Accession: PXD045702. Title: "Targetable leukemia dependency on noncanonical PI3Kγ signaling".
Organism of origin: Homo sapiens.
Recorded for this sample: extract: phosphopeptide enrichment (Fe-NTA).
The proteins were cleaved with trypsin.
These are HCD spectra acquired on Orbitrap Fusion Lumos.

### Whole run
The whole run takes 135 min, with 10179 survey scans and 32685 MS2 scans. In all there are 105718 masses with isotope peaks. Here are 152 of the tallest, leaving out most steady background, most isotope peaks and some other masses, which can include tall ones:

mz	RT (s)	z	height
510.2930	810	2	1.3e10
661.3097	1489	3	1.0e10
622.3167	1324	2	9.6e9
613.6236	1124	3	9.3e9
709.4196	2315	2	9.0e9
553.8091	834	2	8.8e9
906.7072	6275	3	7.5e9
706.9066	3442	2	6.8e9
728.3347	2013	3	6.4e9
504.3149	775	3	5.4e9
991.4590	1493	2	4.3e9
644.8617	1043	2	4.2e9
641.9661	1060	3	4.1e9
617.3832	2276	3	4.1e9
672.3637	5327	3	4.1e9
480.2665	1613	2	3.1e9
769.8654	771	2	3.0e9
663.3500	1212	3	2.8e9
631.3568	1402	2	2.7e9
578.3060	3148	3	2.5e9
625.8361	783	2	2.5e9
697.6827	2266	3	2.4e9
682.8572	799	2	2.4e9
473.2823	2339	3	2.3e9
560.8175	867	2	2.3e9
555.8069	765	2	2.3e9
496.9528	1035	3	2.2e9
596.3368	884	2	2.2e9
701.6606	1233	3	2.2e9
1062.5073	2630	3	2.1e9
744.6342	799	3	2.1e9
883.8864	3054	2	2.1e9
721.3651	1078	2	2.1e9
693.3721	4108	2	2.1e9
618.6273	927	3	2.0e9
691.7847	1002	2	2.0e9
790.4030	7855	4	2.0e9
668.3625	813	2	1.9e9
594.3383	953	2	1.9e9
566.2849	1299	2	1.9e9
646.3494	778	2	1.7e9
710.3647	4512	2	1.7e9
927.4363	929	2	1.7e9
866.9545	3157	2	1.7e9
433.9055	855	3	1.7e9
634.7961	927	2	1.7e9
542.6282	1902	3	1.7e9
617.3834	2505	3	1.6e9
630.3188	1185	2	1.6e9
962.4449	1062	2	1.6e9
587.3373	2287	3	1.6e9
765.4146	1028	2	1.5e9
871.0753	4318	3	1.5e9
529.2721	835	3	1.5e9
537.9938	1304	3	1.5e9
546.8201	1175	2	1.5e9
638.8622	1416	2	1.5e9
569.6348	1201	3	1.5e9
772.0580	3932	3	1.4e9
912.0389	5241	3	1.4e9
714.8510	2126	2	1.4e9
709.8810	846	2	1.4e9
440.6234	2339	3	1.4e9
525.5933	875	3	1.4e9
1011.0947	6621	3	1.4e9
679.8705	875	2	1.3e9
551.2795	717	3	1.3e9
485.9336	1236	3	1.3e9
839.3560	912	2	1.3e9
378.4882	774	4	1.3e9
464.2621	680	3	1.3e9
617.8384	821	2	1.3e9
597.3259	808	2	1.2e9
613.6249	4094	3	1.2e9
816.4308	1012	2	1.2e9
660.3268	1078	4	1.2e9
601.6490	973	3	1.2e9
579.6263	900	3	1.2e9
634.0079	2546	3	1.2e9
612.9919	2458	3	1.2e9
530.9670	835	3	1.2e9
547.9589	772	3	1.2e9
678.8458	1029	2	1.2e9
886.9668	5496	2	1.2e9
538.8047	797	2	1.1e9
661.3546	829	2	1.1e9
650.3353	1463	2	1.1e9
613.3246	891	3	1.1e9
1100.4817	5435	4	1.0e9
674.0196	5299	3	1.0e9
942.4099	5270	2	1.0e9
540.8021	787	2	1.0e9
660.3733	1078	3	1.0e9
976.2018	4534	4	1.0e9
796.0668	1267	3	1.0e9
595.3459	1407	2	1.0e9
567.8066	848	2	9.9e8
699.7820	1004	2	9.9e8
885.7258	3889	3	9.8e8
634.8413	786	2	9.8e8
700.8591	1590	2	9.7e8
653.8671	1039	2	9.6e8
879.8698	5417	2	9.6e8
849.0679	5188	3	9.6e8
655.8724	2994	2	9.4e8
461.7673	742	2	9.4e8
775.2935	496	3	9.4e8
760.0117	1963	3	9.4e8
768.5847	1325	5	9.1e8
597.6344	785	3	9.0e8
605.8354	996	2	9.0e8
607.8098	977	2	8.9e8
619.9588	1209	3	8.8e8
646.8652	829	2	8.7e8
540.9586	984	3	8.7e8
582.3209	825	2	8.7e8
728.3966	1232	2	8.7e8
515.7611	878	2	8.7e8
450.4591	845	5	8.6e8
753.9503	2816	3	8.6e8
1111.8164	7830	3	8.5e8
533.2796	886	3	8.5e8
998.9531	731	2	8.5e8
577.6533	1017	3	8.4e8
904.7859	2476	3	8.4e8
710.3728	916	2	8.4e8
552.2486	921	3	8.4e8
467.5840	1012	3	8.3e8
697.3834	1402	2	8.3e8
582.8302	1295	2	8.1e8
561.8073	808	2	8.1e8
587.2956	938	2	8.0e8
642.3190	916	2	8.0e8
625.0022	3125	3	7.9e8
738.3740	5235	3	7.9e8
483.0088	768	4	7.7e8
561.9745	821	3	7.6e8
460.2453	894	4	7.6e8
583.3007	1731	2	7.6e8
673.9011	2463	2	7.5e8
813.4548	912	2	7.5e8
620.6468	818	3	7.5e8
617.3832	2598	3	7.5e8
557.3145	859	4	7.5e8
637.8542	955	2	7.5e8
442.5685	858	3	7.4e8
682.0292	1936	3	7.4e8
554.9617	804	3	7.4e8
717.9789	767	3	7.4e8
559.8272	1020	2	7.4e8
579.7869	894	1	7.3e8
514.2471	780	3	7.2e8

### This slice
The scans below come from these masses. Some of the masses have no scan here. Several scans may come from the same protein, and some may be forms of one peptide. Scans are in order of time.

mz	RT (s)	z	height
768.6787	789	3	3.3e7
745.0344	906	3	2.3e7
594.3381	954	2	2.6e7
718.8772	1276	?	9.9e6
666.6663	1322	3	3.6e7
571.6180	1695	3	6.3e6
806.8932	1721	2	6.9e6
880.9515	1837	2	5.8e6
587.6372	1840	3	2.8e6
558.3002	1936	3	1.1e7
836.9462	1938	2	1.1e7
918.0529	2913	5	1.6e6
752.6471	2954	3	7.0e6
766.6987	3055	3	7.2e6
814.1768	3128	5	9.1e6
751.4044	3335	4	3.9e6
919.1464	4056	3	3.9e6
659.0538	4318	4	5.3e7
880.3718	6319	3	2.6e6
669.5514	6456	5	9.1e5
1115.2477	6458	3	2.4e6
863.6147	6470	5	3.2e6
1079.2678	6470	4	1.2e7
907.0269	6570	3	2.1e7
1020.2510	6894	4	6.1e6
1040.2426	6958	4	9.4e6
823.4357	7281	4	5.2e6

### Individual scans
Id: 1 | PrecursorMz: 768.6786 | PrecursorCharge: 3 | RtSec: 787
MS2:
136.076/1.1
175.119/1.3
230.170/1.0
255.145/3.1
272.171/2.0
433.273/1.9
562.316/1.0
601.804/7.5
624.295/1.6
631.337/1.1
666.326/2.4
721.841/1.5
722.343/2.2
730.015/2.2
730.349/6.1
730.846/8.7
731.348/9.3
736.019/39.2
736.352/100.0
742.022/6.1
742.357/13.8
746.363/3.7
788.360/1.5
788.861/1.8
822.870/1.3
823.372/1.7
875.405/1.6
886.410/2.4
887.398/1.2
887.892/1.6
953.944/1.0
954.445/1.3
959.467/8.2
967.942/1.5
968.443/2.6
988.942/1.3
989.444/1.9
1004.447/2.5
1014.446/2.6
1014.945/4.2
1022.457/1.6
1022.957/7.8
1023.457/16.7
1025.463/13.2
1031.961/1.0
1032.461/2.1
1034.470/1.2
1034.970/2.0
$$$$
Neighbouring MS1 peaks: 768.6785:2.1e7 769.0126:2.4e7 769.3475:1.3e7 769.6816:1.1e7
Fragment assignments: y_1 +R (175.119), y_2 +P (272.171), y_8 (959.467), y_10 2+ +SR (601.804), y_11 2+ +E (666.326), y_12 2+ +E (730.846), y_13 2+ +D (788.360), b_1 +(+304.21)-Q (433.273), b_2 +E (562.316), y_2-NH3 (255.145), y_12-H2O 2+ (721.841), y_14-H3PO4 2+ (822.870), y_15-H3PO4 2+ (887.398), b_3-H3PO4 (631.337), b_4-H3PO4 (746.363), b_5-H3PO4 (875.405), b_6-H3PO4 (1004.447), b_8-H3PO4 2+ (624.295), b_13-H3PO4 2+ (886.410), b_14-H3PO4 2+ (967.942), prec-H3PO4 3+ (736.019), Imm-Y (136.076), y_12-H2O 2+ isotope (722.343), y_12 2+ isotope (731.348), prec-H3PO4 3+ isotope (736.352), y_13 2+ isotope (788.861), y_14-H3PO4 2+ isotope (823.372), y_15-H3PO4 2+ isotope (887.892), b_14-H3PO4 2+ isotope (968.443)
Assignment: (+304.21)-QES(+79.97)DEESRPQNANYPR, near certain, 99%

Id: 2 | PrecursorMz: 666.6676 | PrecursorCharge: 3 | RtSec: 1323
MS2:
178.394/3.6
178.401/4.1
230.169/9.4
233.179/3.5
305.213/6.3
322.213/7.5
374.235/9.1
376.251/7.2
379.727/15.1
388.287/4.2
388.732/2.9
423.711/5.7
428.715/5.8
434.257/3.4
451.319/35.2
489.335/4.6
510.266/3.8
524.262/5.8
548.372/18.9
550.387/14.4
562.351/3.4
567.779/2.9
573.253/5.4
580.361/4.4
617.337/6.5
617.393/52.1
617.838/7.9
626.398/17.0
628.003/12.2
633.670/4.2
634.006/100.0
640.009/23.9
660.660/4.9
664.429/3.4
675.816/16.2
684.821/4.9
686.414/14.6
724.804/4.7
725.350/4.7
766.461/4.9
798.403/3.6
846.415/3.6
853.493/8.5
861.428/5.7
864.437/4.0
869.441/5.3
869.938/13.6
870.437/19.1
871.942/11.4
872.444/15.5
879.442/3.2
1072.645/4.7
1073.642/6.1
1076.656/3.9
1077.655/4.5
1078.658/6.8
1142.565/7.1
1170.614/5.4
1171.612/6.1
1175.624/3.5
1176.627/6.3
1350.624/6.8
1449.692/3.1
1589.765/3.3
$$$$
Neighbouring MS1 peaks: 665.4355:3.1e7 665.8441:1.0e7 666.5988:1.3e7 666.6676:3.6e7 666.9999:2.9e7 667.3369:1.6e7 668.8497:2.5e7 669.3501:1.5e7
Fragment assignments: y_1 +K(+304.21) (451.319), y_2 +V (550.387), y_4 +TD (766.461), y_5 +S (853.493), y_7 +C(+57.02)E (1142.565), b_4 2+ (428.715), b_6 2+ +C(+57.02)E (573.253), b_9 2+ +STD (724.804), b_3-H3PO4 2+ (322.213), b_4-H3PO4 2+ (379.727), b_6-H3PO4 2+ (524.262), b_7-H3PO4 2+ (567.779), b_9-H3PO4 (1350.624), b_9-H3PO4 2+ (675.816), b_10-H3PO4 (1449.692), b_10-H3PO4 2+ (725.350), prec-H3PO4 3+ (634.006), prec-H2O 3+ (660.660), cleaved tag (305.213)
Assignment: (+304.21)-RLS(+79.97)DC(+57.02)ESTDVK(+304.21), near certain, 99%

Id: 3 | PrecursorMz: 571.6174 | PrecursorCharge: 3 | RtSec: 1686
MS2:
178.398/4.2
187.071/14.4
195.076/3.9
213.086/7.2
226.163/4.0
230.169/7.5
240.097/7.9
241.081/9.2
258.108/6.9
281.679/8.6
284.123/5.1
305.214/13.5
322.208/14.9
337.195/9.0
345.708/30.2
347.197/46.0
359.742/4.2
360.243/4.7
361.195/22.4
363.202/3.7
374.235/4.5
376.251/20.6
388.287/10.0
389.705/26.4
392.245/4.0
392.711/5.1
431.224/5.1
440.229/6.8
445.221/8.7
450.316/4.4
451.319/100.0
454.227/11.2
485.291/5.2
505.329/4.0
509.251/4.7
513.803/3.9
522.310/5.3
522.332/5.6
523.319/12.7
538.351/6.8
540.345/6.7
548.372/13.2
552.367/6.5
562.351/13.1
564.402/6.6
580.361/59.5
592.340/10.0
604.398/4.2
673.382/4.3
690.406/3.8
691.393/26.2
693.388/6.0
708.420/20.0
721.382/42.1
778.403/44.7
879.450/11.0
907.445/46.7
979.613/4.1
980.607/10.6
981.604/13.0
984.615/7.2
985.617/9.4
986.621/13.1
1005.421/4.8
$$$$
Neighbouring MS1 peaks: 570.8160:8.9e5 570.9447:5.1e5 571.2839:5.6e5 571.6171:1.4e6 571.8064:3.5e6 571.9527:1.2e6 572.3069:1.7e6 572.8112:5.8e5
Fragment assignments: y_1 +K(+304.21) (451.319), y_1 2+ (226.163), y_2 +E (580.361), y_3 +Q (708.420), b_1 +(+304.21)-A (376.251), b_2 +F (523.319), b_6 (1005.421), y_2-H2O (562.351), y_2-H2O 2+ (281.679), y_3-H2O (690.406), y_3-NH3 (691.393), y_3-H2O 2+ (345.708), b_3-H3PO4 (592.340), b_4-H3PO4 (721.382), b_5-H3PO4 (778.403), b_6-H3PO4 (907.445), internal-EG (187.071), internal-EQ-H2O (240.097), internal-EQ (258.108), cleaved tag (305.214)
Assignment: (+304.21)-AFS(+79.97)EGEQEK(+304.21), near certain, 99%

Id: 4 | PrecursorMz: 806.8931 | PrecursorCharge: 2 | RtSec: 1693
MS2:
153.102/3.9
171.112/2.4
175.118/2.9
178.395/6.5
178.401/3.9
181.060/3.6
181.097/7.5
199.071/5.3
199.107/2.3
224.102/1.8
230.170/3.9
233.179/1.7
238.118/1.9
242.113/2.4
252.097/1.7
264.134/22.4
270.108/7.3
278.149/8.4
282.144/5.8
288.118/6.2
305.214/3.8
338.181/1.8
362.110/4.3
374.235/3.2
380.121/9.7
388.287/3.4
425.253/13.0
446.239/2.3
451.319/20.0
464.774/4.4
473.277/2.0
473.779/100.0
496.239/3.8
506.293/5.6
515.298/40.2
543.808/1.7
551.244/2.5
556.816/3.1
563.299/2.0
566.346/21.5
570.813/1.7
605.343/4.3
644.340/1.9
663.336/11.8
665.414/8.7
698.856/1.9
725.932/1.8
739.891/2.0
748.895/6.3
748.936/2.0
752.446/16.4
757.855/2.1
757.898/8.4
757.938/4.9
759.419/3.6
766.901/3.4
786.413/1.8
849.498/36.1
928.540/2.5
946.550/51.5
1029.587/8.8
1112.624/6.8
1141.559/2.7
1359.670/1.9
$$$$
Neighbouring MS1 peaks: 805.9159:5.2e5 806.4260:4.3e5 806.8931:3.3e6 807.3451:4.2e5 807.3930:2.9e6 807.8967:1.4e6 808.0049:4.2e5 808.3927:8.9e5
Fragment assignments: y_1 +K(+304.21) (451.319), y_2 +D (566.346), y_3 +V (665.414), y_4 +S (752.446), y_5 +P (849.498), y_6 +P (946.550), y_6 2+ (473.779), y_9 2+ +PTT(+79.97) (663.336), y_10 2+ +A (698.856), b_3 +(+42.01)-SSA (288.118), y_6-H2O (928.540), y_6-H2O 2+ (464.774), y_7-H3PO4 (1029.587), y_7-H3PO4 2+ (515.298), b_2-H2O (199.071), b_3-H2O (270.108), prec-H3PO4 2+ (757.898), internal-PT-CO (171.112), internal-PT-H2O (181.097), internal-PT (199.107), internal-PPS-H2O (264.134), internal-PPS (282.144), internal-PTT(+79.97)-H2O (362.110), internal-PTT(+79.97) (380.121), internal-PPSVD (496.239), cleaved tag (305.214)
Assignment: (+42.01)-SSAPTT(+79.97)PPSVDK(+304.21), very likely, 95%

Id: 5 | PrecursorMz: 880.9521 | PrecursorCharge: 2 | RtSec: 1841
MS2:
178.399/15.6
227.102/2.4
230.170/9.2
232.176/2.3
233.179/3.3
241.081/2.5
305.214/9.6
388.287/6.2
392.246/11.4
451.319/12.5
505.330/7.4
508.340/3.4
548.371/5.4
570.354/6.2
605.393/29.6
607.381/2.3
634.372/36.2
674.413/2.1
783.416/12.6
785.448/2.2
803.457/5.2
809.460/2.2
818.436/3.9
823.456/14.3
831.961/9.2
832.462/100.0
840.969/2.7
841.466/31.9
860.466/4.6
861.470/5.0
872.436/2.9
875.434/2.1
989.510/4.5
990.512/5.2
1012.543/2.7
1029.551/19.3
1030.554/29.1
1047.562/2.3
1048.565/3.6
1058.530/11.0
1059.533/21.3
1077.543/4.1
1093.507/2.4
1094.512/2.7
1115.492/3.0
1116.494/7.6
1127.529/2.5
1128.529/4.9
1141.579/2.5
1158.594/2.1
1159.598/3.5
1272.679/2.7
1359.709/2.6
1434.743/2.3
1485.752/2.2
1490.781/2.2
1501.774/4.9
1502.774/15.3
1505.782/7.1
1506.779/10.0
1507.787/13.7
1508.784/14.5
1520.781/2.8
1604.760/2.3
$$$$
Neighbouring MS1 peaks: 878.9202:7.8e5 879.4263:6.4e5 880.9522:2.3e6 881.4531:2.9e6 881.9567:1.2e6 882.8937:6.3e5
Fragment assignments: y_1 +K(+304.21) (451.319), y_2 +G (508.340), y_3 +P (605.393), y_7 (1127.529), b_1 +(+304.21)-S (392.246), b_2 +L (505.330), b_3 +E (634.372), b_5 +PE (860.466), b_6 +E (989.510), y_4-H3PO4 (674.413), y_5-H3PO4 (803.457), y_7-H3PO4 (1029.551), y_8-H3PO4 (1158.594), b_7-H3PO4 (1058.530), prec-H3PO4 2+ (831.961), prec-NH3 2+ (872.436), cleaved tag (305.214), b_5 isotope (861.470), b_6 isotope (990.512)
Assignment: (+304.21)-SLEPEES(+79.97)PGK(+304.21), near certain, 99%

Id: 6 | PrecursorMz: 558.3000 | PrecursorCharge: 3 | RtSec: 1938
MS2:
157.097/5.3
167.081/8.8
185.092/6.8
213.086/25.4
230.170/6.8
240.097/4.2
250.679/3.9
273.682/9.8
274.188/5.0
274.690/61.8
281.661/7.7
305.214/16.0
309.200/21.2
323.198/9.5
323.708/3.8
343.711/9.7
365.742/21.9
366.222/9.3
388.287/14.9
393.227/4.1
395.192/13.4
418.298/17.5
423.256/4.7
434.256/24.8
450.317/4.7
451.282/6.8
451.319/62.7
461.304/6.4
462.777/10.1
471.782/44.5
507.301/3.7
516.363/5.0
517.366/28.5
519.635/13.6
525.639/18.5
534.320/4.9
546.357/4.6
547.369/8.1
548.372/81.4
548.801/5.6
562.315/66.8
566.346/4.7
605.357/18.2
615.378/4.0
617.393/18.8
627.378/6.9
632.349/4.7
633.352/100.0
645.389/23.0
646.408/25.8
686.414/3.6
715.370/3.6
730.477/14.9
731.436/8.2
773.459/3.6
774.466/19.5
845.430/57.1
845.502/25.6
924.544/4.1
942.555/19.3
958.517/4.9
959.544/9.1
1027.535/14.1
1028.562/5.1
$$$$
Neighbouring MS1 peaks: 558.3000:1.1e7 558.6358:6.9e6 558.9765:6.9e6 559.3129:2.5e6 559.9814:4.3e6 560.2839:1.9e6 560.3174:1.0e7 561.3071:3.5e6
Fragment assignments: y_1 +K(+304.21) (451.319), y_2 +P (548.372), y_2 2+ (274.690), y_3 +S(+79.97) (715.370), b_1 +(+304.21)-E (434.256), b_2 +Q (562.315), b_3 +A (633.352), b_5 +PD (845.430), b_6 +I (958.517), y_3-H3PO4 (617.393), y_3-H3PO4 2+ (309.200), y_4-H3PO4 (730.477), y_4-H3PO4 2+ (365.742), y_5-H3PO4 (845.502), y_5-H3PO4 2+ (423.256), y_6-H3PO4 (942.555), y_6-H3PO4 2+ (471.782), y_7-H3PO4 2+ (507.301), b_7-H3PO4 (1027.535), a_2 (534.320), a_3 (605.357), prec-H3PO4 3+ (525.639), internal-PD-CO (185.092), internal-PD (213.086), cleaved tag (305.214)
Assignment: (+304.21)-EQAPDIS(+79.97)PK(+304.21), near certain, 99%

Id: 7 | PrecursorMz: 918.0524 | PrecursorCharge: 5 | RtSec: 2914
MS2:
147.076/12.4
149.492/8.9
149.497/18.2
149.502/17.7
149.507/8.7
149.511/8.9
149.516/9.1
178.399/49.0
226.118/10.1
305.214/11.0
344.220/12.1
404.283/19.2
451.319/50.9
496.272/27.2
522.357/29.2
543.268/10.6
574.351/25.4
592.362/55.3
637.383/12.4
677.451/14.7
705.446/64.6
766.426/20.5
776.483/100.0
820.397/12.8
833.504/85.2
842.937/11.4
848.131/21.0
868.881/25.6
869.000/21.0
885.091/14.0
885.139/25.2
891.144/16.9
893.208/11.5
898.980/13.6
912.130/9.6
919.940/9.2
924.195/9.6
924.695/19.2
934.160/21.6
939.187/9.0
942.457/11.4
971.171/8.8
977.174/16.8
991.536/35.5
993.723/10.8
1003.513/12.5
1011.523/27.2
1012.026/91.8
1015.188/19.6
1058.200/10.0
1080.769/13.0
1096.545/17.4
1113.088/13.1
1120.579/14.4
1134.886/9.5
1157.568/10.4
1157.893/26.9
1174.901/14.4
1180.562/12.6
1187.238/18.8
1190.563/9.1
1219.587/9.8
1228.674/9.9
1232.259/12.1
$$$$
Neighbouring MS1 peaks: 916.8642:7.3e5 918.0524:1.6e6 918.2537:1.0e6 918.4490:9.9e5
Fragment assignments: y_1 +K(+304.21) (451.319), y_2 +A (522.357), y_3 +D (637.383), y_4 +E (766.426), y_6 +PQ (991.536), y_6 2+ (496.272), y_7 +E (1120.579), y_10 2+ +K(+304.21)ED (898.980), y_12 2+ +PE (1012.026), y_14 3+ +SK(+304.21) (848.131), y_15 3+ +E (891.144), y_16 3+ +E (934.160), y_17 3+ +E (977.174), y_18 3+ +N (1015.188), y_19 3+ +E (1058.200), y_20 3+ +D (1096.545), y_21 3+ +D (1134.886), b_1 +(+304.21)-V (404.283), b_3 +ST (592.362), b_4 +L (705.446), b_5 +A (776.483), b_6 +G (833.504), y_12-NH3 2+ (1003.513), b_3-H2O (574.351), a_4 (677.451), internal-PQ (226.118), cleaved tag (305.214)
Assignment: (+304.21)-VSTLAGPS(+79.97)SDDENEEESK(+304.21)PEK(+304.21)EDEPQEDAK(+304.21), toss-up, 40%; (+304.21)-VSTLAGPSS(+79.97)DDENEEESK(+304.21)PEK(+304.21)EDEPQEDAK(+304.21), toss-up, 40%; (+304.21)-VSTLAGPSSDDENEEES(+79.97)K(+304.21)PEK(+304.21)EDEPQEDAK(+304.21), long shot, 20%
Positional isomers that this scan does not fully resolve.

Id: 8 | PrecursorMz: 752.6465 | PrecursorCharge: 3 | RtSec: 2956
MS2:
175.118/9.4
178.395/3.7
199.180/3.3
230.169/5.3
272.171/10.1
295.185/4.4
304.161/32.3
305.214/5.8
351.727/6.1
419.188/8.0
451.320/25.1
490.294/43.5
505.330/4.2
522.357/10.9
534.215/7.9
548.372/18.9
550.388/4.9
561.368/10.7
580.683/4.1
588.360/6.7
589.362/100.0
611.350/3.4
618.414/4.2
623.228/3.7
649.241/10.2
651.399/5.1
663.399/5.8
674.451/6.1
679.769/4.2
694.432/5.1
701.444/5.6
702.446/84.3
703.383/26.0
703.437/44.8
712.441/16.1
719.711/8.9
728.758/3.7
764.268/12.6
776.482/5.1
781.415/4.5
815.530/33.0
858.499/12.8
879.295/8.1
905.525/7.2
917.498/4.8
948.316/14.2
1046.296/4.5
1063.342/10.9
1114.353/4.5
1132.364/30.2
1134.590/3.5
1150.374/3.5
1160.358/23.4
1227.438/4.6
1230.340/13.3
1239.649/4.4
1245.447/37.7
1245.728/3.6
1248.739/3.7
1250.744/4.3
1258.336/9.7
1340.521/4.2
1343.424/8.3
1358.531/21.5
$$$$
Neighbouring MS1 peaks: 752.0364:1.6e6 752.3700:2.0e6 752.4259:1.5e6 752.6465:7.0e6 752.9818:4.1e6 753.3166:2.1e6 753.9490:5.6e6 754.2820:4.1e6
Fragment assignments: y_1 +R (175.118), y_2 +E (304.161), y_3 +D (419.188), y_4 +D (534.215), y_5 +D (649.241), y_6 +D (764.268), y_7 +D (879.295), y_8 +S(+79.97) (1046.296), b_2 +(+304.21)-GQ (490.294), b_3 +V (589.362), b_4 +I (702.446), b_5 +I (815.530), y_8-H3PO4 (948.316), y_9-H3PO4 (1063.342), y_10-H3PO4 (1230.340), y_11-H3PO4 (1343.424), y_12-H3PO4 2+ (728.758), a_3 (561.368), a_4 (674.451), cleaved tag (305.214)
Assignment: (+304.21)-GQVIIIS(+79.97)DS(+79.97)DDDDDER, near certain, 99%

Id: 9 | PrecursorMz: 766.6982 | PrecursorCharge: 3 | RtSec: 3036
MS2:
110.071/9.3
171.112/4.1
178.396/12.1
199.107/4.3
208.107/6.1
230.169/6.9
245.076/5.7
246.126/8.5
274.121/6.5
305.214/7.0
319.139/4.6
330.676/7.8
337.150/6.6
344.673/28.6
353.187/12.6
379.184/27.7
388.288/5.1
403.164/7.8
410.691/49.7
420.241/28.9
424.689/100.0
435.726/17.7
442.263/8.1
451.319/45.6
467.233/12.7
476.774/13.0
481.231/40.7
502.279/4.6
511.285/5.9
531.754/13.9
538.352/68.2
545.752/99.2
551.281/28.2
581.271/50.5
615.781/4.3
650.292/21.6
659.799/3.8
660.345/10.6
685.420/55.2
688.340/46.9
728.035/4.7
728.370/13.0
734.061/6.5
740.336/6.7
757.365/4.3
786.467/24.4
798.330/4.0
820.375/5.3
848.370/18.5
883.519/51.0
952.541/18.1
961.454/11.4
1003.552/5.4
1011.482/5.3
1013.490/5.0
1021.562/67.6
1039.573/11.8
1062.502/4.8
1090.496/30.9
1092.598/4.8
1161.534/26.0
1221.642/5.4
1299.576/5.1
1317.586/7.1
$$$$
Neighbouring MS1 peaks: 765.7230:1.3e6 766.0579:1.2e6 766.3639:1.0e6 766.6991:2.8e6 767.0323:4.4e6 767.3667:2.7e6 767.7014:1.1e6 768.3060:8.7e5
Fragment assignments: y_1 +K(+304.21) (451.319), y_2 +S (538.352), y_3 +F (685.420), y_4 +T (786.467), y_5 +P (883.519), y_5 2+ (442.263), b_1 +(+304.21)-D (420.241), b_2 +M (551.281), b_3 +H (688.340), b_3 2+ (344.673), b_4 +C(+57.02) (848.370), b_4 2+ (424.689), b_5 +L (961.454), b_5 2+ (481.231), b_6 +E (1090.496), b_6 2+ (545.752), b_7 +A (1161.534), b_7 2+ (581.271), y_6-H3PO4 (952.541), y_6-H3PO4 2+ (476.774), y_7-H3PO4 (1039.573), b_8-H2O 2+ (615.781), b_9-H3PO4 (1317.586), b_11-H2O 2+ (798.330), a_3 (660.345), a_4 (820.375), a_6 (1062.502), internal-PT-CO (171.112), internal-PT (199.107), internal-C(+57.02)L-CO (246.126), internal-C(+57.02)L (274.121), internal-C(+57.02)LE (403.164), Imm-H (110.071), cleaved tag (305.214)
Assignment: (+304.21)-DMHC(+57.02)LEASS(+79.97)PTFSK(+304.21), very likely, 90%; (+304.21)-DMHC(+57.02)LEAS(+79.97)SPTFSK(+304.21), long shot, 5%
Positional isomers that this scan does not fully resolve.

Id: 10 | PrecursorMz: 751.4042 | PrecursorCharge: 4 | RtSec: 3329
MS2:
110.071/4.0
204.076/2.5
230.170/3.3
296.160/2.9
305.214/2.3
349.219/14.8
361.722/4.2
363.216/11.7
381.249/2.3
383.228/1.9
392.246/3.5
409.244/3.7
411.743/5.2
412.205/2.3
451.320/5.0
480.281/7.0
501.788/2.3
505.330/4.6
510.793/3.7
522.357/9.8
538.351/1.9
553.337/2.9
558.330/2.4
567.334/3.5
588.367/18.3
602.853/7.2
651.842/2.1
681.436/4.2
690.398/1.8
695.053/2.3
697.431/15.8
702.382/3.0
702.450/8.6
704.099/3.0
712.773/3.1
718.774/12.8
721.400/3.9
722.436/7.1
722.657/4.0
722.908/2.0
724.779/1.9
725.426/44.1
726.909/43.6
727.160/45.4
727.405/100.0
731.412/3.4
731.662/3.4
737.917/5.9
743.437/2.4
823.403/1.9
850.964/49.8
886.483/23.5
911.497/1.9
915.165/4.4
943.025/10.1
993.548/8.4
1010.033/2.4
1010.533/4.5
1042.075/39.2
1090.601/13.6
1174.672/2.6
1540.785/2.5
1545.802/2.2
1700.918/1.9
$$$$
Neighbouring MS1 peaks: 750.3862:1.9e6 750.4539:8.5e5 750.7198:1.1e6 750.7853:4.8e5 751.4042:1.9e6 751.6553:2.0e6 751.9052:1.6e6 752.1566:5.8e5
Fragment assignments: y_1 +K(+304.21) (451.320), y_2 +S (538.351), y_4 +PS (722.436), y_4 2+ (361.722), y_9 (1174.672), y_12 2+ +GSR (737.917), y_14 +PE (1700.918), y_14 2+ (850.964), y_15 2+ +A (886.483), y_16 2+ +I (943.025), y_17 2+ +T (993.548), y_18 2+ +P (1042.075), y_18 3+ (695.053), y_19 2+ +P (1090.601), y_19 3+ (727.405), b_1 +(+304.21)-S (392.246), b_2 +L (505.330), b_4 +T(+79.97)H (823.403), b_4 2+ (412.205), b_9 2+ (651.842), b_3-H3PO4 (588.367), b_4-H3PO4 (725.426), b_4-H3PO4 2+ (363.216), b_5-H3PO4 2+ (411.743), b_7-H3PO4 2+ (510.793), b_8-H3PO4 2+ (567.334), b_9-H3PO4 2+ (602.853), prec-H3PO4 4+ (726.909), internal-PPT (296.160), internal-PTIA (383.228), internal-PPTI (409.244), internal-PPTIA (480.281), Imm-H (110.071), cleaved tag (305.214), prec-H3PO4 4+ isotope (727.160)
Assignment: (+304.21)-SLT(+79.97)HPPTIAPEGSRPQGGLPSSK(+304.21), near certain, 99%

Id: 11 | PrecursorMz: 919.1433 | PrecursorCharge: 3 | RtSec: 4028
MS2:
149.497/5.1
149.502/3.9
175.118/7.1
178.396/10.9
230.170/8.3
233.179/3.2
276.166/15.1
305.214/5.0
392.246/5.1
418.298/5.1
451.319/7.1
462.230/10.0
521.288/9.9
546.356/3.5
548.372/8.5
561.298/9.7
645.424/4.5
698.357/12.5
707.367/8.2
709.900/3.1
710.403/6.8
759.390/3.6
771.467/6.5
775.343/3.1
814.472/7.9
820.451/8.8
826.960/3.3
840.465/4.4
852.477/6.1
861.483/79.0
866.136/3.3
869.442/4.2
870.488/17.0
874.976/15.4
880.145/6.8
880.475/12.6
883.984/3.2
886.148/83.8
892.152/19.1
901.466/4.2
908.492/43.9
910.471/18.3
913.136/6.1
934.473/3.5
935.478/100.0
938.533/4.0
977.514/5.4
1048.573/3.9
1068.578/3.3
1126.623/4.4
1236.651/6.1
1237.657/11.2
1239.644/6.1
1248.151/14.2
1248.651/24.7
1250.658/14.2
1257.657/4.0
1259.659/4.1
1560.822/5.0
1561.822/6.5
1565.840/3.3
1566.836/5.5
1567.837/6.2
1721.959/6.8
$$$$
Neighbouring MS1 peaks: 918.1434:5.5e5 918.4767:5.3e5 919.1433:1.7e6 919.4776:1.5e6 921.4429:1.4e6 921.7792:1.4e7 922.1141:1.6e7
Fragment assignments: y_1 +R (175.118), y_2 +T (276.166), y_4 +GE (462.230), y_5 +V (561.298), y_6 +H (698.357), y_8 +PL (908.492), y_13 2+ (910.471), b_1 +(+304.21)-S (392.246), b_2 +E (521.288), b_3 +W (707.367), b_4 +L (820.451), b_5 +D (935.478), b_9 2+ (840.465), y_9-H3PO4 (977.514), y_13-H3PO4 (1721.959), y_13-H3PO4 2+ (861.483), y_13-H2O 2+ (901.466), y_16-H3PO4 2+ (1068.578), b_10-H3PO4 2+ (874.976), b_13-H3PO4 2+ (1048.573), b_15-H3PO4 2+ (1126.623), prec-H3PO4 3+ (886.148), prec-NH3 3+ (913.136), cleaved tag (305.214)
Assignment: (+304.21)-SEWLDPSQK(+304.21)S(+79.97)PLHVGETR via the M+1 peak, near certain, 99%

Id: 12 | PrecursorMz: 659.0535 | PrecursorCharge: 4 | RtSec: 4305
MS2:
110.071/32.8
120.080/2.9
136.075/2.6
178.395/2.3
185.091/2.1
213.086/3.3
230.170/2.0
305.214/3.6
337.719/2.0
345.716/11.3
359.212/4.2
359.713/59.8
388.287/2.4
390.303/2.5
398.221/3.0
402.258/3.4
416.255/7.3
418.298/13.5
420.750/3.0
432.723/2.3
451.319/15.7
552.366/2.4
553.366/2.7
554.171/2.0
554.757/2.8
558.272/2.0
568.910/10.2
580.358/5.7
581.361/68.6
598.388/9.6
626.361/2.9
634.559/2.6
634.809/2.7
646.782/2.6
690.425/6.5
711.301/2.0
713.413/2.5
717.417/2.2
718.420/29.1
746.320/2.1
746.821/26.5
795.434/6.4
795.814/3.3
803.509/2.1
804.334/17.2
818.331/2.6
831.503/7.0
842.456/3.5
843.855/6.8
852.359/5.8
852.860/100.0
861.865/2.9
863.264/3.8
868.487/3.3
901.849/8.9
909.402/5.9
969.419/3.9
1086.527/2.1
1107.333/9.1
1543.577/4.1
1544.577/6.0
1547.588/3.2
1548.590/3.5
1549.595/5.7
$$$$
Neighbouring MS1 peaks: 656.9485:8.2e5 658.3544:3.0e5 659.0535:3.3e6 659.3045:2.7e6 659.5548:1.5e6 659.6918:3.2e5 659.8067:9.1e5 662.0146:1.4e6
Fragment assignments: y_1 +K(+304.21) (451.319), y_2 +F (598.388), y_3 +D (713.413), y_4 +E (842.456), y_6 +ED (1086.527), b_1 +(+304.21)-I (418.298), b_2 +Y (581.361), a_1 (390.303), a_2 (553.366), Imm-F (120.080), Imm-Y (136.075), cleaved tag (305.214)
Assignment: (+304.21)-IYQ(+0.98)FPDC(+57.02)DSDEDEDFK(+304.21) via the M+1 peak, likely, 70%; (+304.21)-IYQFPDC(+57.02)DSDEDEDFK(+304.21) via the M+2 peak, long shot, 5%
Deamidation and a 13C precursor both add about 1 Da.

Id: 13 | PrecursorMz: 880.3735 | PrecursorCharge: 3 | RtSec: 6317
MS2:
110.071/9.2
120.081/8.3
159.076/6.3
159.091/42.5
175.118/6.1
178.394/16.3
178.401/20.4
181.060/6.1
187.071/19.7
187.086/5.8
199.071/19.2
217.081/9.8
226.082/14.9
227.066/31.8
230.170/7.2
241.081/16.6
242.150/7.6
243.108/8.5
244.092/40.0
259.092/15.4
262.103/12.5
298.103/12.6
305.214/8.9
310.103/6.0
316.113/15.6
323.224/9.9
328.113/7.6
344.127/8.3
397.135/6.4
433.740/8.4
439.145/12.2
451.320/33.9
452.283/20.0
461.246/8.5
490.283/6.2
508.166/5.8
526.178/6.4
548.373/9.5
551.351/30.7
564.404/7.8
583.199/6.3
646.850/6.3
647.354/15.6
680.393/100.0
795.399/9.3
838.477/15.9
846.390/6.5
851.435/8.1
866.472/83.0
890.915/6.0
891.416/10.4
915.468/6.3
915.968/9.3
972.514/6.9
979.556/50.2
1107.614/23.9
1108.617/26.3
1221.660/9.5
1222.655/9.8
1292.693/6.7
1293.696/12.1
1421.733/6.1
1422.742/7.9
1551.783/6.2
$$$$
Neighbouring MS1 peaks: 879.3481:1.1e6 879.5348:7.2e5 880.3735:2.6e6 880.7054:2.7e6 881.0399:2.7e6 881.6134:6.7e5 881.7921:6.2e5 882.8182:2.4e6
Fragment assignments: y_2 +EN (262.103), b_1 +(+304.21)-F (452.283), b_2 +V (551.351), b_3 +E (680.393), b_4 +W (866.472), b_5 +L (979.556), b_6 +Q (1107.614), b_7 +N (1221.660), b_8 +A (1292.693), b_9 +E (1421.733), y_2-H2O (244.092), a_4 (838.477), internal-EG-CO (159.076), internal-EG (187.071), internal-ES-H2O (199.071), internal-ES (217.081), internal-EE-H2O (241.081), internal-LQ (242.150), internal-QN (243.108), internal-EE (259.092), internal-EGE-H2O (298.103), internal-EGE (316.113), Imm-F (120.081), Imm-W (159.091), cleaved tag (305.214), b_6 isotope (1108.617), b_7 isotope (1222.655), b_9 isotope (1422.742)
Assignment: (+304.21)-FVEWLQNAEEESES(+79.97)EGEEN, toss-up, 55%; (+304.21)-FVEWLQNAEEES(+79.97)ESEGEEN, toss-up, 40%
Positional isomers that this scan does not fully resolve.

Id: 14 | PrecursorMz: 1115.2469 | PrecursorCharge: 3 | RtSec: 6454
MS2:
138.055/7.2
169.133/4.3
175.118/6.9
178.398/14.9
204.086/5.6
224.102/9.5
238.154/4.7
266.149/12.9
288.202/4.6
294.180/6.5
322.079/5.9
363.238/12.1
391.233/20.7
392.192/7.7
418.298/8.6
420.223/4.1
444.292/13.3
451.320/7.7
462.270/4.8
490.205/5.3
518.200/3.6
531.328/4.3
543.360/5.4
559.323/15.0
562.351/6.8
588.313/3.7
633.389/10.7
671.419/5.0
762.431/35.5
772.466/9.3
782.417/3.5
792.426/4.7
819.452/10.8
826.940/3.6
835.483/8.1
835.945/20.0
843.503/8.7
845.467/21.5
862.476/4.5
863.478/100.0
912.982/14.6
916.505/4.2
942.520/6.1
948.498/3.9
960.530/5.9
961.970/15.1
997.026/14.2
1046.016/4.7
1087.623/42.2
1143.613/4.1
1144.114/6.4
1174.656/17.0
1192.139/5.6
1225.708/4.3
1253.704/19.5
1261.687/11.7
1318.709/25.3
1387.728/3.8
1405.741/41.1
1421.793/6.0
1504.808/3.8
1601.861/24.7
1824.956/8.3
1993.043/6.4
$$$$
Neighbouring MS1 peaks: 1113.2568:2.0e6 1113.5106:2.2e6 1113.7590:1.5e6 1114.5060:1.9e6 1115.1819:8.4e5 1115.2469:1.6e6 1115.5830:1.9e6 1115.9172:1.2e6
Fragment assignments: y_1 +R (175.118), y_2 +I (288.202), y_4 +GV (444.292), y_5 +V (543.360), y_6 +Q (671.419), y_7 +T (772.466), y_8 +A (843.503), y_10 +PF (1087.623), y_11 +S (1174.656), y_12 +S (1261.687), y_13 +G (1318.709), y_14 +S (1405.741), y_15 +V (1504.808), y_16 +P (1601.861), y_19 2+ +PGS(+79.97) (961.970), y_21 2+ +PA (1046.016), b_1 +(+304.21)-L (418.298), b_3 +GS (562.351), b_4 +A (633.389), b_5 +E (762.431), b_6 +T (863.478), b_7 +P (960.530), b_10 +PPV (1253.704), b_12 +PA (1421.793), y_14-H2O (1387.728), y_16-H2O 2+ (792.426), y_17-H3PO4 2+ (835.945), y_19-H3PO4 (1824.956), y_19-H3PO4 2+ (912.982), y_20-H3PO4 2+ (948.498), y_21-H3PO4 (1993.043), y_21-H3PO4 2+ (997.026), y_24-H3PO4 2+ (1143.613), y_25-H3PO4 2+ (1192.139), b_6-H2O (845.467), b_7-H2O (942.520), a_6 (835.483), a_10 (1225.708), internal-PAP (266.149), internal-PPV (294.180), internal-PGS(+79.97) (322.079), internal-PPPV (391.233), internal-PPVPA (462.270), internal-PGS(+79.97)PV (518.200), internal-PPPVPA (559.323), y_24-H3PO4 2+ isotope (1144.114)
Assignment: (+304.21)-LGSAETPPPVPAPGS(+79.97)PVSGSSPFATQVGVIR, near certain, 99%

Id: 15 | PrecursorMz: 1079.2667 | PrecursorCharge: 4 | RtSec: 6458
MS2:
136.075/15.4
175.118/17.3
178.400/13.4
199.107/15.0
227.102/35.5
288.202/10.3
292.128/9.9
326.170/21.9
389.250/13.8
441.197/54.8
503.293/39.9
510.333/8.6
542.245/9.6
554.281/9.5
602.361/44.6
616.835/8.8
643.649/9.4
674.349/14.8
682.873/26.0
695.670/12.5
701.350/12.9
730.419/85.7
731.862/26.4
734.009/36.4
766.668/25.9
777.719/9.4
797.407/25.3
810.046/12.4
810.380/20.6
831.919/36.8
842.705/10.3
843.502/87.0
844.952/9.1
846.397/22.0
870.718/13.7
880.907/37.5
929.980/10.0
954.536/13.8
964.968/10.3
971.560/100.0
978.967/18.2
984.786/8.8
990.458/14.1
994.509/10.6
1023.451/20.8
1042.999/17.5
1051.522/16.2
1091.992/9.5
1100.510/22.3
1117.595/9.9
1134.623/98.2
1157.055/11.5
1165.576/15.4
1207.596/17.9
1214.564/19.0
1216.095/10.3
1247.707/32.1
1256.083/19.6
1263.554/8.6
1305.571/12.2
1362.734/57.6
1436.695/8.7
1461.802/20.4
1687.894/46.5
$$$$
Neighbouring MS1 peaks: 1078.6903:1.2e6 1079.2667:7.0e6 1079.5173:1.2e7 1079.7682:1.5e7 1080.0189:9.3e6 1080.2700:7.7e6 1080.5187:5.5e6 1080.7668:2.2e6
Fragment assignments: y_1 +R (175.118), y_2 +L (288.202), y_3 +T (389.250), y_4 +N (503.293), y_5 +V (602.361), y_6 +Q (730.419), y_7 +L (843.502), y_8 +Q (971.560), y_9 +Y (1134.623), y_10 +L (1247.707), y_11 +D (1362.734), y_12 +V (1461.802), y_14 +PE (1687.894), b_5 2+ (616.835), b_6 2+ +D (674.349), b_7 2+ +D (731.862), b_10 2+ +GGD (846.397), b_14 2+ (1091.992), b_15 3+ +D (766.668), b_17 2+ +ID (1263.554), b_17 3+ (842.705), y_8-NH3 (954.536), y_9-NH3 (1117.595), b_4-H3PO4 2+ (510.333), b_7-H3PO4 2+ (682.873), b_10-H3PO4 2+ (797.407), b_11-H3PO4 2+ (880.907), b_13-H3PO4 2+ (978.967), b_14-H3PO4 2+ (1042.999), b_15-H3PO4 2+ (1100.510), b_16-H3PO4 2+ (1157.055), b_17-H3PO4 2+ (1214.564), b_18-NH3 2+ (1305.571), internal-TP (199.107), internal-PE (227.102), internal-YQ (292.128), internal-PEV (326.170), internal-PEVD (441.197), internal-PEVDL (554.281), Imm-Y (136.075)
Assignment: (+304.21)-RK(+304.21)GS(+79.97)DDDGGDS(+79.97)PVQDIDTPEVDLYQLQVNTLR, near certain, 99%

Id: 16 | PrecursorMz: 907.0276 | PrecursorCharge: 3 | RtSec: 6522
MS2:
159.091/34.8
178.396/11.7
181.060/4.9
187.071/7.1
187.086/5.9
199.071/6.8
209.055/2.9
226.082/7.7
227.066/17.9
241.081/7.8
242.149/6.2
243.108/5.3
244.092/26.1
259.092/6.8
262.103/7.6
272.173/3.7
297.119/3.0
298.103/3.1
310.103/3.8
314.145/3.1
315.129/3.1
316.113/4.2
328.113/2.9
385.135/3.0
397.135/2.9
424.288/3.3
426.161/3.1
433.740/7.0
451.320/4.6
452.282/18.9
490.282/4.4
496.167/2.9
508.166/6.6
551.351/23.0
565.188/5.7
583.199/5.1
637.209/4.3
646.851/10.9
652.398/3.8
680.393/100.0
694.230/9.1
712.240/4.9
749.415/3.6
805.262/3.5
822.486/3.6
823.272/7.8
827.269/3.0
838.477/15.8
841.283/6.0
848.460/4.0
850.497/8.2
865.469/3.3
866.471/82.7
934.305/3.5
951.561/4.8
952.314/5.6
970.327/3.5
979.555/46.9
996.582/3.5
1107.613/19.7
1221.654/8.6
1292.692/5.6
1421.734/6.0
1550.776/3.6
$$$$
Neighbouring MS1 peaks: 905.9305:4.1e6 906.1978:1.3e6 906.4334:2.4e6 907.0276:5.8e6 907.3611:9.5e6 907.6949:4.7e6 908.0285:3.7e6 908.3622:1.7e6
Fragment assignments: y_2 +EN (262.103), b_1 +(+304.21)-F (452.282), b_2 +V (551.351), b_3 +E (680.393), b_4 +W (866.471), b_5 +L (979.555), b_6 +Q (1107.613), b_7 +N (1221.654), b_8 +A (1292.692), b_9 +E (1421.734), b_10 +E (1550.776), y_2-H2O (244.092), b_4-H2O (848.460), a_1 (424.288), a_3 (652.398), a_4 (838.477), a_5 (951.561), internal-EG (187.071), internal-EE-H2O (241.081), internal-LQ (242.149), internal-QN (243.108), internal-EE (259.092), internal-NAE-H2O (297.119), internal-EGE-H2O (298.103), internal-QNA (314.145), internal-NAE (315.129), internal-EGE (316.113), Imm-W (159.091)
Assignment: (+304.21)-FVEWLQNAEEES(+79.97)ES(+79.97)EGEEN, near certain, 99%

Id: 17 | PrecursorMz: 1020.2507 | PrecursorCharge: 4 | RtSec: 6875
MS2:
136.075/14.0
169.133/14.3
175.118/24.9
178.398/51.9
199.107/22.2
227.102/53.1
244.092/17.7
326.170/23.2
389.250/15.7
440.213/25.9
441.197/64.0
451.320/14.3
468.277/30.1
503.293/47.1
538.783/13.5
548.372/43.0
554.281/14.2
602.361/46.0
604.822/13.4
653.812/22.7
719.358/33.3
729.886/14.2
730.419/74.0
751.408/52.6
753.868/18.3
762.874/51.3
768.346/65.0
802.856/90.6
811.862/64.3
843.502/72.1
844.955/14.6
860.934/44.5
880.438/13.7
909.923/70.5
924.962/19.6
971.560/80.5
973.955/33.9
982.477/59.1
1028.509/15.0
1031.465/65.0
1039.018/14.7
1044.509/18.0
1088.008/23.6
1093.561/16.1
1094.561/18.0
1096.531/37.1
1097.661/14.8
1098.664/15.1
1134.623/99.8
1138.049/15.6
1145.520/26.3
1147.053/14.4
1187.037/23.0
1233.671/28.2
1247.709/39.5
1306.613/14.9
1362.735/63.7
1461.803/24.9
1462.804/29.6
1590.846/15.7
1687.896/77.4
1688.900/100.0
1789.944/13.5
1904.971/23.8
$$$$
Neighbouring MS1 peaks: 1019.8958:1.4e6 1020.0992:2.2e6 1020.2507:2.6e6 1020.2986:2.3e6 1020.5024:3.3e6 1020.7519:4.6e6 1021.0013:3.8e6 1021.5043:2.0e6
Compared with scan 15, the neutral mass is about 236.06 Da lighter. Recurring here: scan 15's y_6, y_7, y_8, y_9, y_10, y_11, y_12 and y_14. Moved by the same mass, divided by the ion's charge: scan 15's b_14 2+ to 973.955 (b_13 2+ here), b_17 2+ to 1145.520 (b_16 2+ here).
Fragment assignments: y_1 +R (175.118), y_3 +TL (389.250), y_4 +N (503.293), y_5 +V (602.361), y_6 +Q (730.419), y_7 +L (843.502), y_8 +Q (971.560), y_9 +Y (1134.623), y_10 +L (1247.709), y_11 +D (1362.735), y_12 +V (1461.803), y_13 +E (1590.846), y_14 +P (1687.896), b_4 2+ (538.783), b_6 +DD (1306.613), b_6 2+ (653.812), b_9 2+ +GGD (768.346), b_10 2+ +S (811.862), b_12 2+ +PV (909.923), b_13 2+ +Q (973.955), b_14 2+ +D (1031.465), b_15 2+ +I (1088.008), b_16 2+ +D (1145.520), b_6-H3PO4 2+ (604.822), b_9-H3PO4 2+ (719.358), b_10-H3PO4 2+ (762.874), b_10-H2O 2+ (802.856), b_12-H3PO4 2+ (860.934), b_13-H3PO4 2+ (924.962), b_14-H3PO4 2+ (982.477), b_15-H3PO4 2+ (1039.018), b_16-H3PO4 2+ (1096.531), b_17-H3PO4 2+ (1147.053), b_17-H2O 2+ (1187.037), internal-TP (199.107), internal-PE (227.102), internal-QD (244.092), internal-PEV (326.170), internal-PVQD (440.213), internal-PEVD (441.197), internal-PEVDL (554.281), Imm-Y (136.075), y_12 isotope (1462.804), y_14 isotope (1688.900)
Assignment: (+304.21)-K(+304.21)GS(+79.97)DDDGGDSPVQDIDTPEVDLYQLQVNTLR, near certain, 99%

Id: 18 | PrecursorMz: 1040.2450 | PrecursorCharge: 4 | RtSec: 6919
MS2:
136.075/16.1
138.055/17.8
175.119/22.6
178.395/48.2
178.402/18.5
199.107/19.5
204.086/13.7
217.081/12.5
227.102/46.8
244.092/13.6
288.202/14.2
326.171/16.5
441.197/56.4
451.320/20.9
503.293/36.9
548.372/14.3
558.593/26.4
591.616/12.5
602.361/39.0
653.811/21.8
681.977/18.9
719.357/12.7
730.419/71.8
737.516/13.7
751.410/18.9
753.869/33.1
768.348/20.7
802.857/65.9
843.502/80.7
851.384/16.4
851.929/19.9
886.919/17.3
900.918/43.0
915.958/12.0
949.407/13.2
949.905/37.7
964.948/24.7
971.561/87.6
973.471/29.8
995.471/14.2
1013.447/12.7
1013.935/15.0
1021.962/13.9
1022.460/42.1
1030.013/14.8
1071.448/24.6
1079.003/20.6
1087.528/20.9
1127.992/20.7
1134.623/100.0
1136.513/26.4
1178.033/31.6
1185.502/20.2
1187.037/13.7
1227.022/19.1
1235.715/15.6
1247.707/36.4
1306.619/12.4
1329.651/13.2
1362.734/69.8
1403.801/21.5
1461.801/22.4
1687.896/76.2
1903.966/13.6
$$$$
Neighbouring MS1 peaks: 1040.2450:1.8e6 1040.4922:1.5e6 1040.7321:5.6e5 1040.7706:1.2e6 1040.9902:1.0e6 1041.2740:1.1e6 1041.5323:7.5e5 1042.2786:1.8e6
Against scan 17, the neutral mass is about 79.98 Da heavier. Shared peaks include scan 17's y_6, y_7, y_8, y_9, y_10, y_11, y_12 and y_14. Moved by the same mass, divided by the ion's charge: scan 17's b_12 2+ to 949.905, b_13 2+ to 1013.935, b_14 2+ to 1071.448, b_15 2+ to 1127.992, b_16 2+ to 1185.502.
Fragment assignments: y_1 +R (175.119), y_2 +L (288.202), y_4 +NT (503.293), y_5 +V (602.361), y_6 +Q (730.419), y_7 +L (843.502), y_8 +Q (971.561), y_9 +Y (1134.623), y_10 +L (1247.707), y_11 +D (1362.734), y_12 +V (1461.801), y_14 +PE (1687.896), y_16 +DT (1903.966), b_1 +(+304.21)-K(+304.21) (737.516), b_6 (1306.619), b_6 2+ (653.811), b_9 2+ +GGD (768.348), b_12 2+ +S(+79.97)PV (949.905), b_13 2+ +Q (1013.935), b_14 2+ +D (1071.448), b_15 2+ +I (1127.992), b_16 2+ +D (1185.502), b_9-H3PO4 2+ (719.357), b_10-H3PO4 2+ (802.857), b_11-H3PO4 2+ (851.384), b_12-H3PO4 2+ (900.918), b_13-H3PO4 2+ (964.948), b_14-H3PO4 2+ (1022.460), b_15-H3PO4 2+ (1079.003), b_16-H3PO4 2+ (1136.513), b_17-H3PO4 2+ (1187.037), b_17-H2O 2+ (1227.022), internal-TP (199.107), internal-DT (217.081), internal-PE (227.102), internal-QD (244.092), internal-PEV (326.171), internal-PEVD (441.197), Imm-Y (136.075)
Assignment: (+304.21)-K(+304.21)GS(+79.97)DDDGGDS(+79.97)PVQDIDTPEVDLYQLQVNTLR, near certain, 99%

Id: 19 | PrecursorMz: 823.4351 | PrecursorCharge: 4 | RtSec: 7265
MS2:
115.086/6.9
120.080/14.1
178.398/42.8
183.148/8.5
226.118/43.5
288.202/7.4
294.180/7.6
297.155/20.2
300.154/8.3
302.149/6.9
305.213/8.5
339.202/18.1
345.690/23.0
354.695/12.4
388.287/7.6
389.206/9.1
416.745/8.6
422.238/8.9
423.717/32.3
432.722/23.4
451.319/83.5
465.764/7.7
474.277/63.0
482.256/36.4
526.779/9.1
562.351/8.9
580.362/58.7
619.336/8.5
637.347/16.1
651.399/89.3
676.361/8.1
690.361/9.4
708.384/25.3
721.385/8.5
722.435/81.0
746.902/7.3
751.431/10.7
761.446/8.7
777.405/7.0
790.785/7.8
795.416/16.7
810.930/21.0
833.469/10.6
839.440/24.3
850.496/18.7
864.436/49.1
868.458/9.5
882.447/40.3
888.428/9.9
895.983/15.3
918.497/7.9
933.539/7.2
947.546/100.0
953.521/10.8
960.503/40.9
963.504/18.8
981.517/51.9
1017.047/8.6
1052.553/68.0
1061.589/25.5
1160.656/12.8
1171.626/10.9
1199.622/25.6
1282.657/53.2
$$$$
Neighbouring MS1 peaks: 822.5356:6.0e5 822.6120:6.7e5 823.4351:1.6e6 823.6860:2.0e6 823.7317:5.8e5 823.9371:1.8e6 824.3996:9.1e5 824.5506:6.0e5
Fragment assignments: y_1 +K(+304.21) (451.319), y_2 +E (580.362), y_3 +A (651.399), y_4 +A (722.435), y_5 +Q (850.496), y_6 +P (947.546), y_6 2+ (474.277), y_7 +N (1061.589), y_8 +V (1160.656), b_4 (637.347), b_5 +A (708.384), b_6 +S (795.416), b_7 +S (882.447), b_8 +V (981.517), b_9 +A (1052.553), b_10 +F (1199.622), y_2-H2O (562.351), y_5-NH3 (833.469), y_5-H2O 2+ (416.745), y_6-NH3 2+ (465.764), b_4-H2O (619.336), b_6-H2O (777.405), b_7-H2O (864.436), b_8-H2O (963.504), b_11-H3PO4 (1282.657), a_8 (953.521), a_10 (1171.626), internal-PQ (226.118), internal-PQA (297.155), internal-GLE (300.154), internal-PLQ (339.202), Imm-F (120.080), cleaved tag (305.213)
Assignment: (+304.21)-SSGTASSVAFT(+79.97)PLQGLEIVNPQAAEK(+304.21), near certain, 99%

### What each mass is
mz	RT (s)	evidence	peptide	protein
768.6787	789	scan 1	(+304.21)-QES(+79.97)DEESRPQNANYPR	TRIM24
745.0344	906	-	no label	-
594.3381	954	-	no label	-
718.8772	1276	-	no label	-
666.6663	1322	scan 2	(+304.21)-RLS(+79.97)DC(+57.02)ESTDVK(+304.21)	SETX
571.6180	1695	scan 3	(+304.21)-AFS(+79.97)EGEQEK(+304.21)	SETX
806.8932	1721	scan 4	(+42.01)-SSAPTT(+79.97)PPSVDK(+304.21)	PPP2R5E
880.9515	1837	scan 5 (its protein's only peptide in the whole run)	(+304.21)-SLEPEES(+79.97)PGK(+304.21)	PHF20 (rests on one peptide)
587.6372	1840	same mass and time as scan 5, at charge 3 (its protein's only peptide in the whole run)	(+304.21)-SLEPEES(+79.97)PGK(+304.21)	PHF20 (rests on one peptide)
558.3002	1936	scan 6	(+304.21)-EQAPDIS(+79.97)PK(+304.21)	SETX
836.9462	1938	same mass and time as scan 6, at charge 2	(+304.21)-EQAPDIS(+79.97)PK(+304.21)	SETX
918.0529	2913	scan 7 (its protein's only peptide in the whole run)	(+304.21)-VSTLAGPS(+79.97)SDDENEEESK(+304.21)PEK(+304.21)EDEPQEDAK(+304.21) (site uncertain)	HECTD1 (rests on one peptide)
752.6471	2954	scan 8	(+304.21)-GQVIIIS(+79.97)DS(+79.97)DDDDDER	SETX
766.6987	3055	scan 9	(+304.21)-DMHC(+57.02)LEASS(+79.97)PTFSK(+304.21) (site uncertain)	SETX
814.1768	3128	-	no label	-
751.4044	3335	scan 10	(+304.21)-SLT(+79.97)HPPTIAPEGSRPQGGLPSSK(+304.21)	SETX
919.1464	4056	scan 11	(+304.21)-SEWLDPSQK(+304.21)S(+79.97)PLHVGETR via the M+1 peak	TRIM24
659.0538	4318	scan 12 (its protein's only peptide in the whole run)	(+304.21)-IYQ(+0.98)FPDC(+57.02)DSDEDEDFK(+304.21) via the M+1 peak (uncertain)	SEPTIN4 (or a close relative), if the peptide is right (rests on one peptide)
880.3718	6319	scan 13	(+304.21)-FVEWLQNAEEESES(+79.97)EGEEN (site uncertain)	BZW2
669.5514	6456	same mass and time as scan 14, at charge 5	(+304.21)-LGSAETPPPVPAPGS(+79.97)PVSGSSPFATQVGVIR	TRIM24
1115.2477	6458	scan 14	(+304.21)-LGSAETPPPVPAPGS(+79.97)PVSGSSPFATQVGVIR	TRIM24
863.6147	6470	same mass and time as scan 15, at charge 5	(+304.21)-RK(+304.21)GS(+79.97)DDDGGDS(+79.97)PVQDIDTPEVDLYQLQVNTLR	SAP30
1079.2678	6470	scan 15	(+304.21)-RK(+304.21)GS(+79.97)DDDGGDS(+79.97)PVQDIDTPEVDLYQLQVNTLR	SAP30
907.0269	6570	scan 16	(+304.21)-FVEWLQNAEEES(+79.97)ES(+79.97)EGEEN	BZW2
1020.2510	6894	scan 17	(+304.21)-K(+304.21)GS(+79.97)DDDGGDSPVQDIDTPEVDLYQLQVNTLR	SAP30
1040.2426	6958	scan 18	(+304.21)-K(+304.21)GS(+79.97)DDDGGDS(+79.97)PVQDIDTPEVDLYQLQVNTLR	SAP30
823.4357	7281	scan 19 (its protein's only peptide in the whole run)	(+304.21)-SSGTASSVAFT(+79.97)PLQGLEIVNPQAAEK(+304.21)	PRPF31 (rests on one peptide)

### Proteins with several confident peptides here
- Scans 1, 11 and 14: 3 peptides of Transcription intermediary factor 1-alpha (TRIM24, O15164). These scans cover residues 96-126, 742-757 and 802-819 of its 1050 residues.
- Scans 2, 3, 6, 8, 9 and 10: 6 peptides of Probable helicase senataxin (SETX, Q7Z333). These scans cover residues 634-647, 941-949, 1011-1026, 1364-1374, 2472-2494 and 2637-2645 of its 2677 residues.
- Scans 15, 17 and 18: 2 peptides of Histone deacetylase complex subunit SAP30 (SAP30, O75446). These scans cover residues 128-159 of its 220 residues.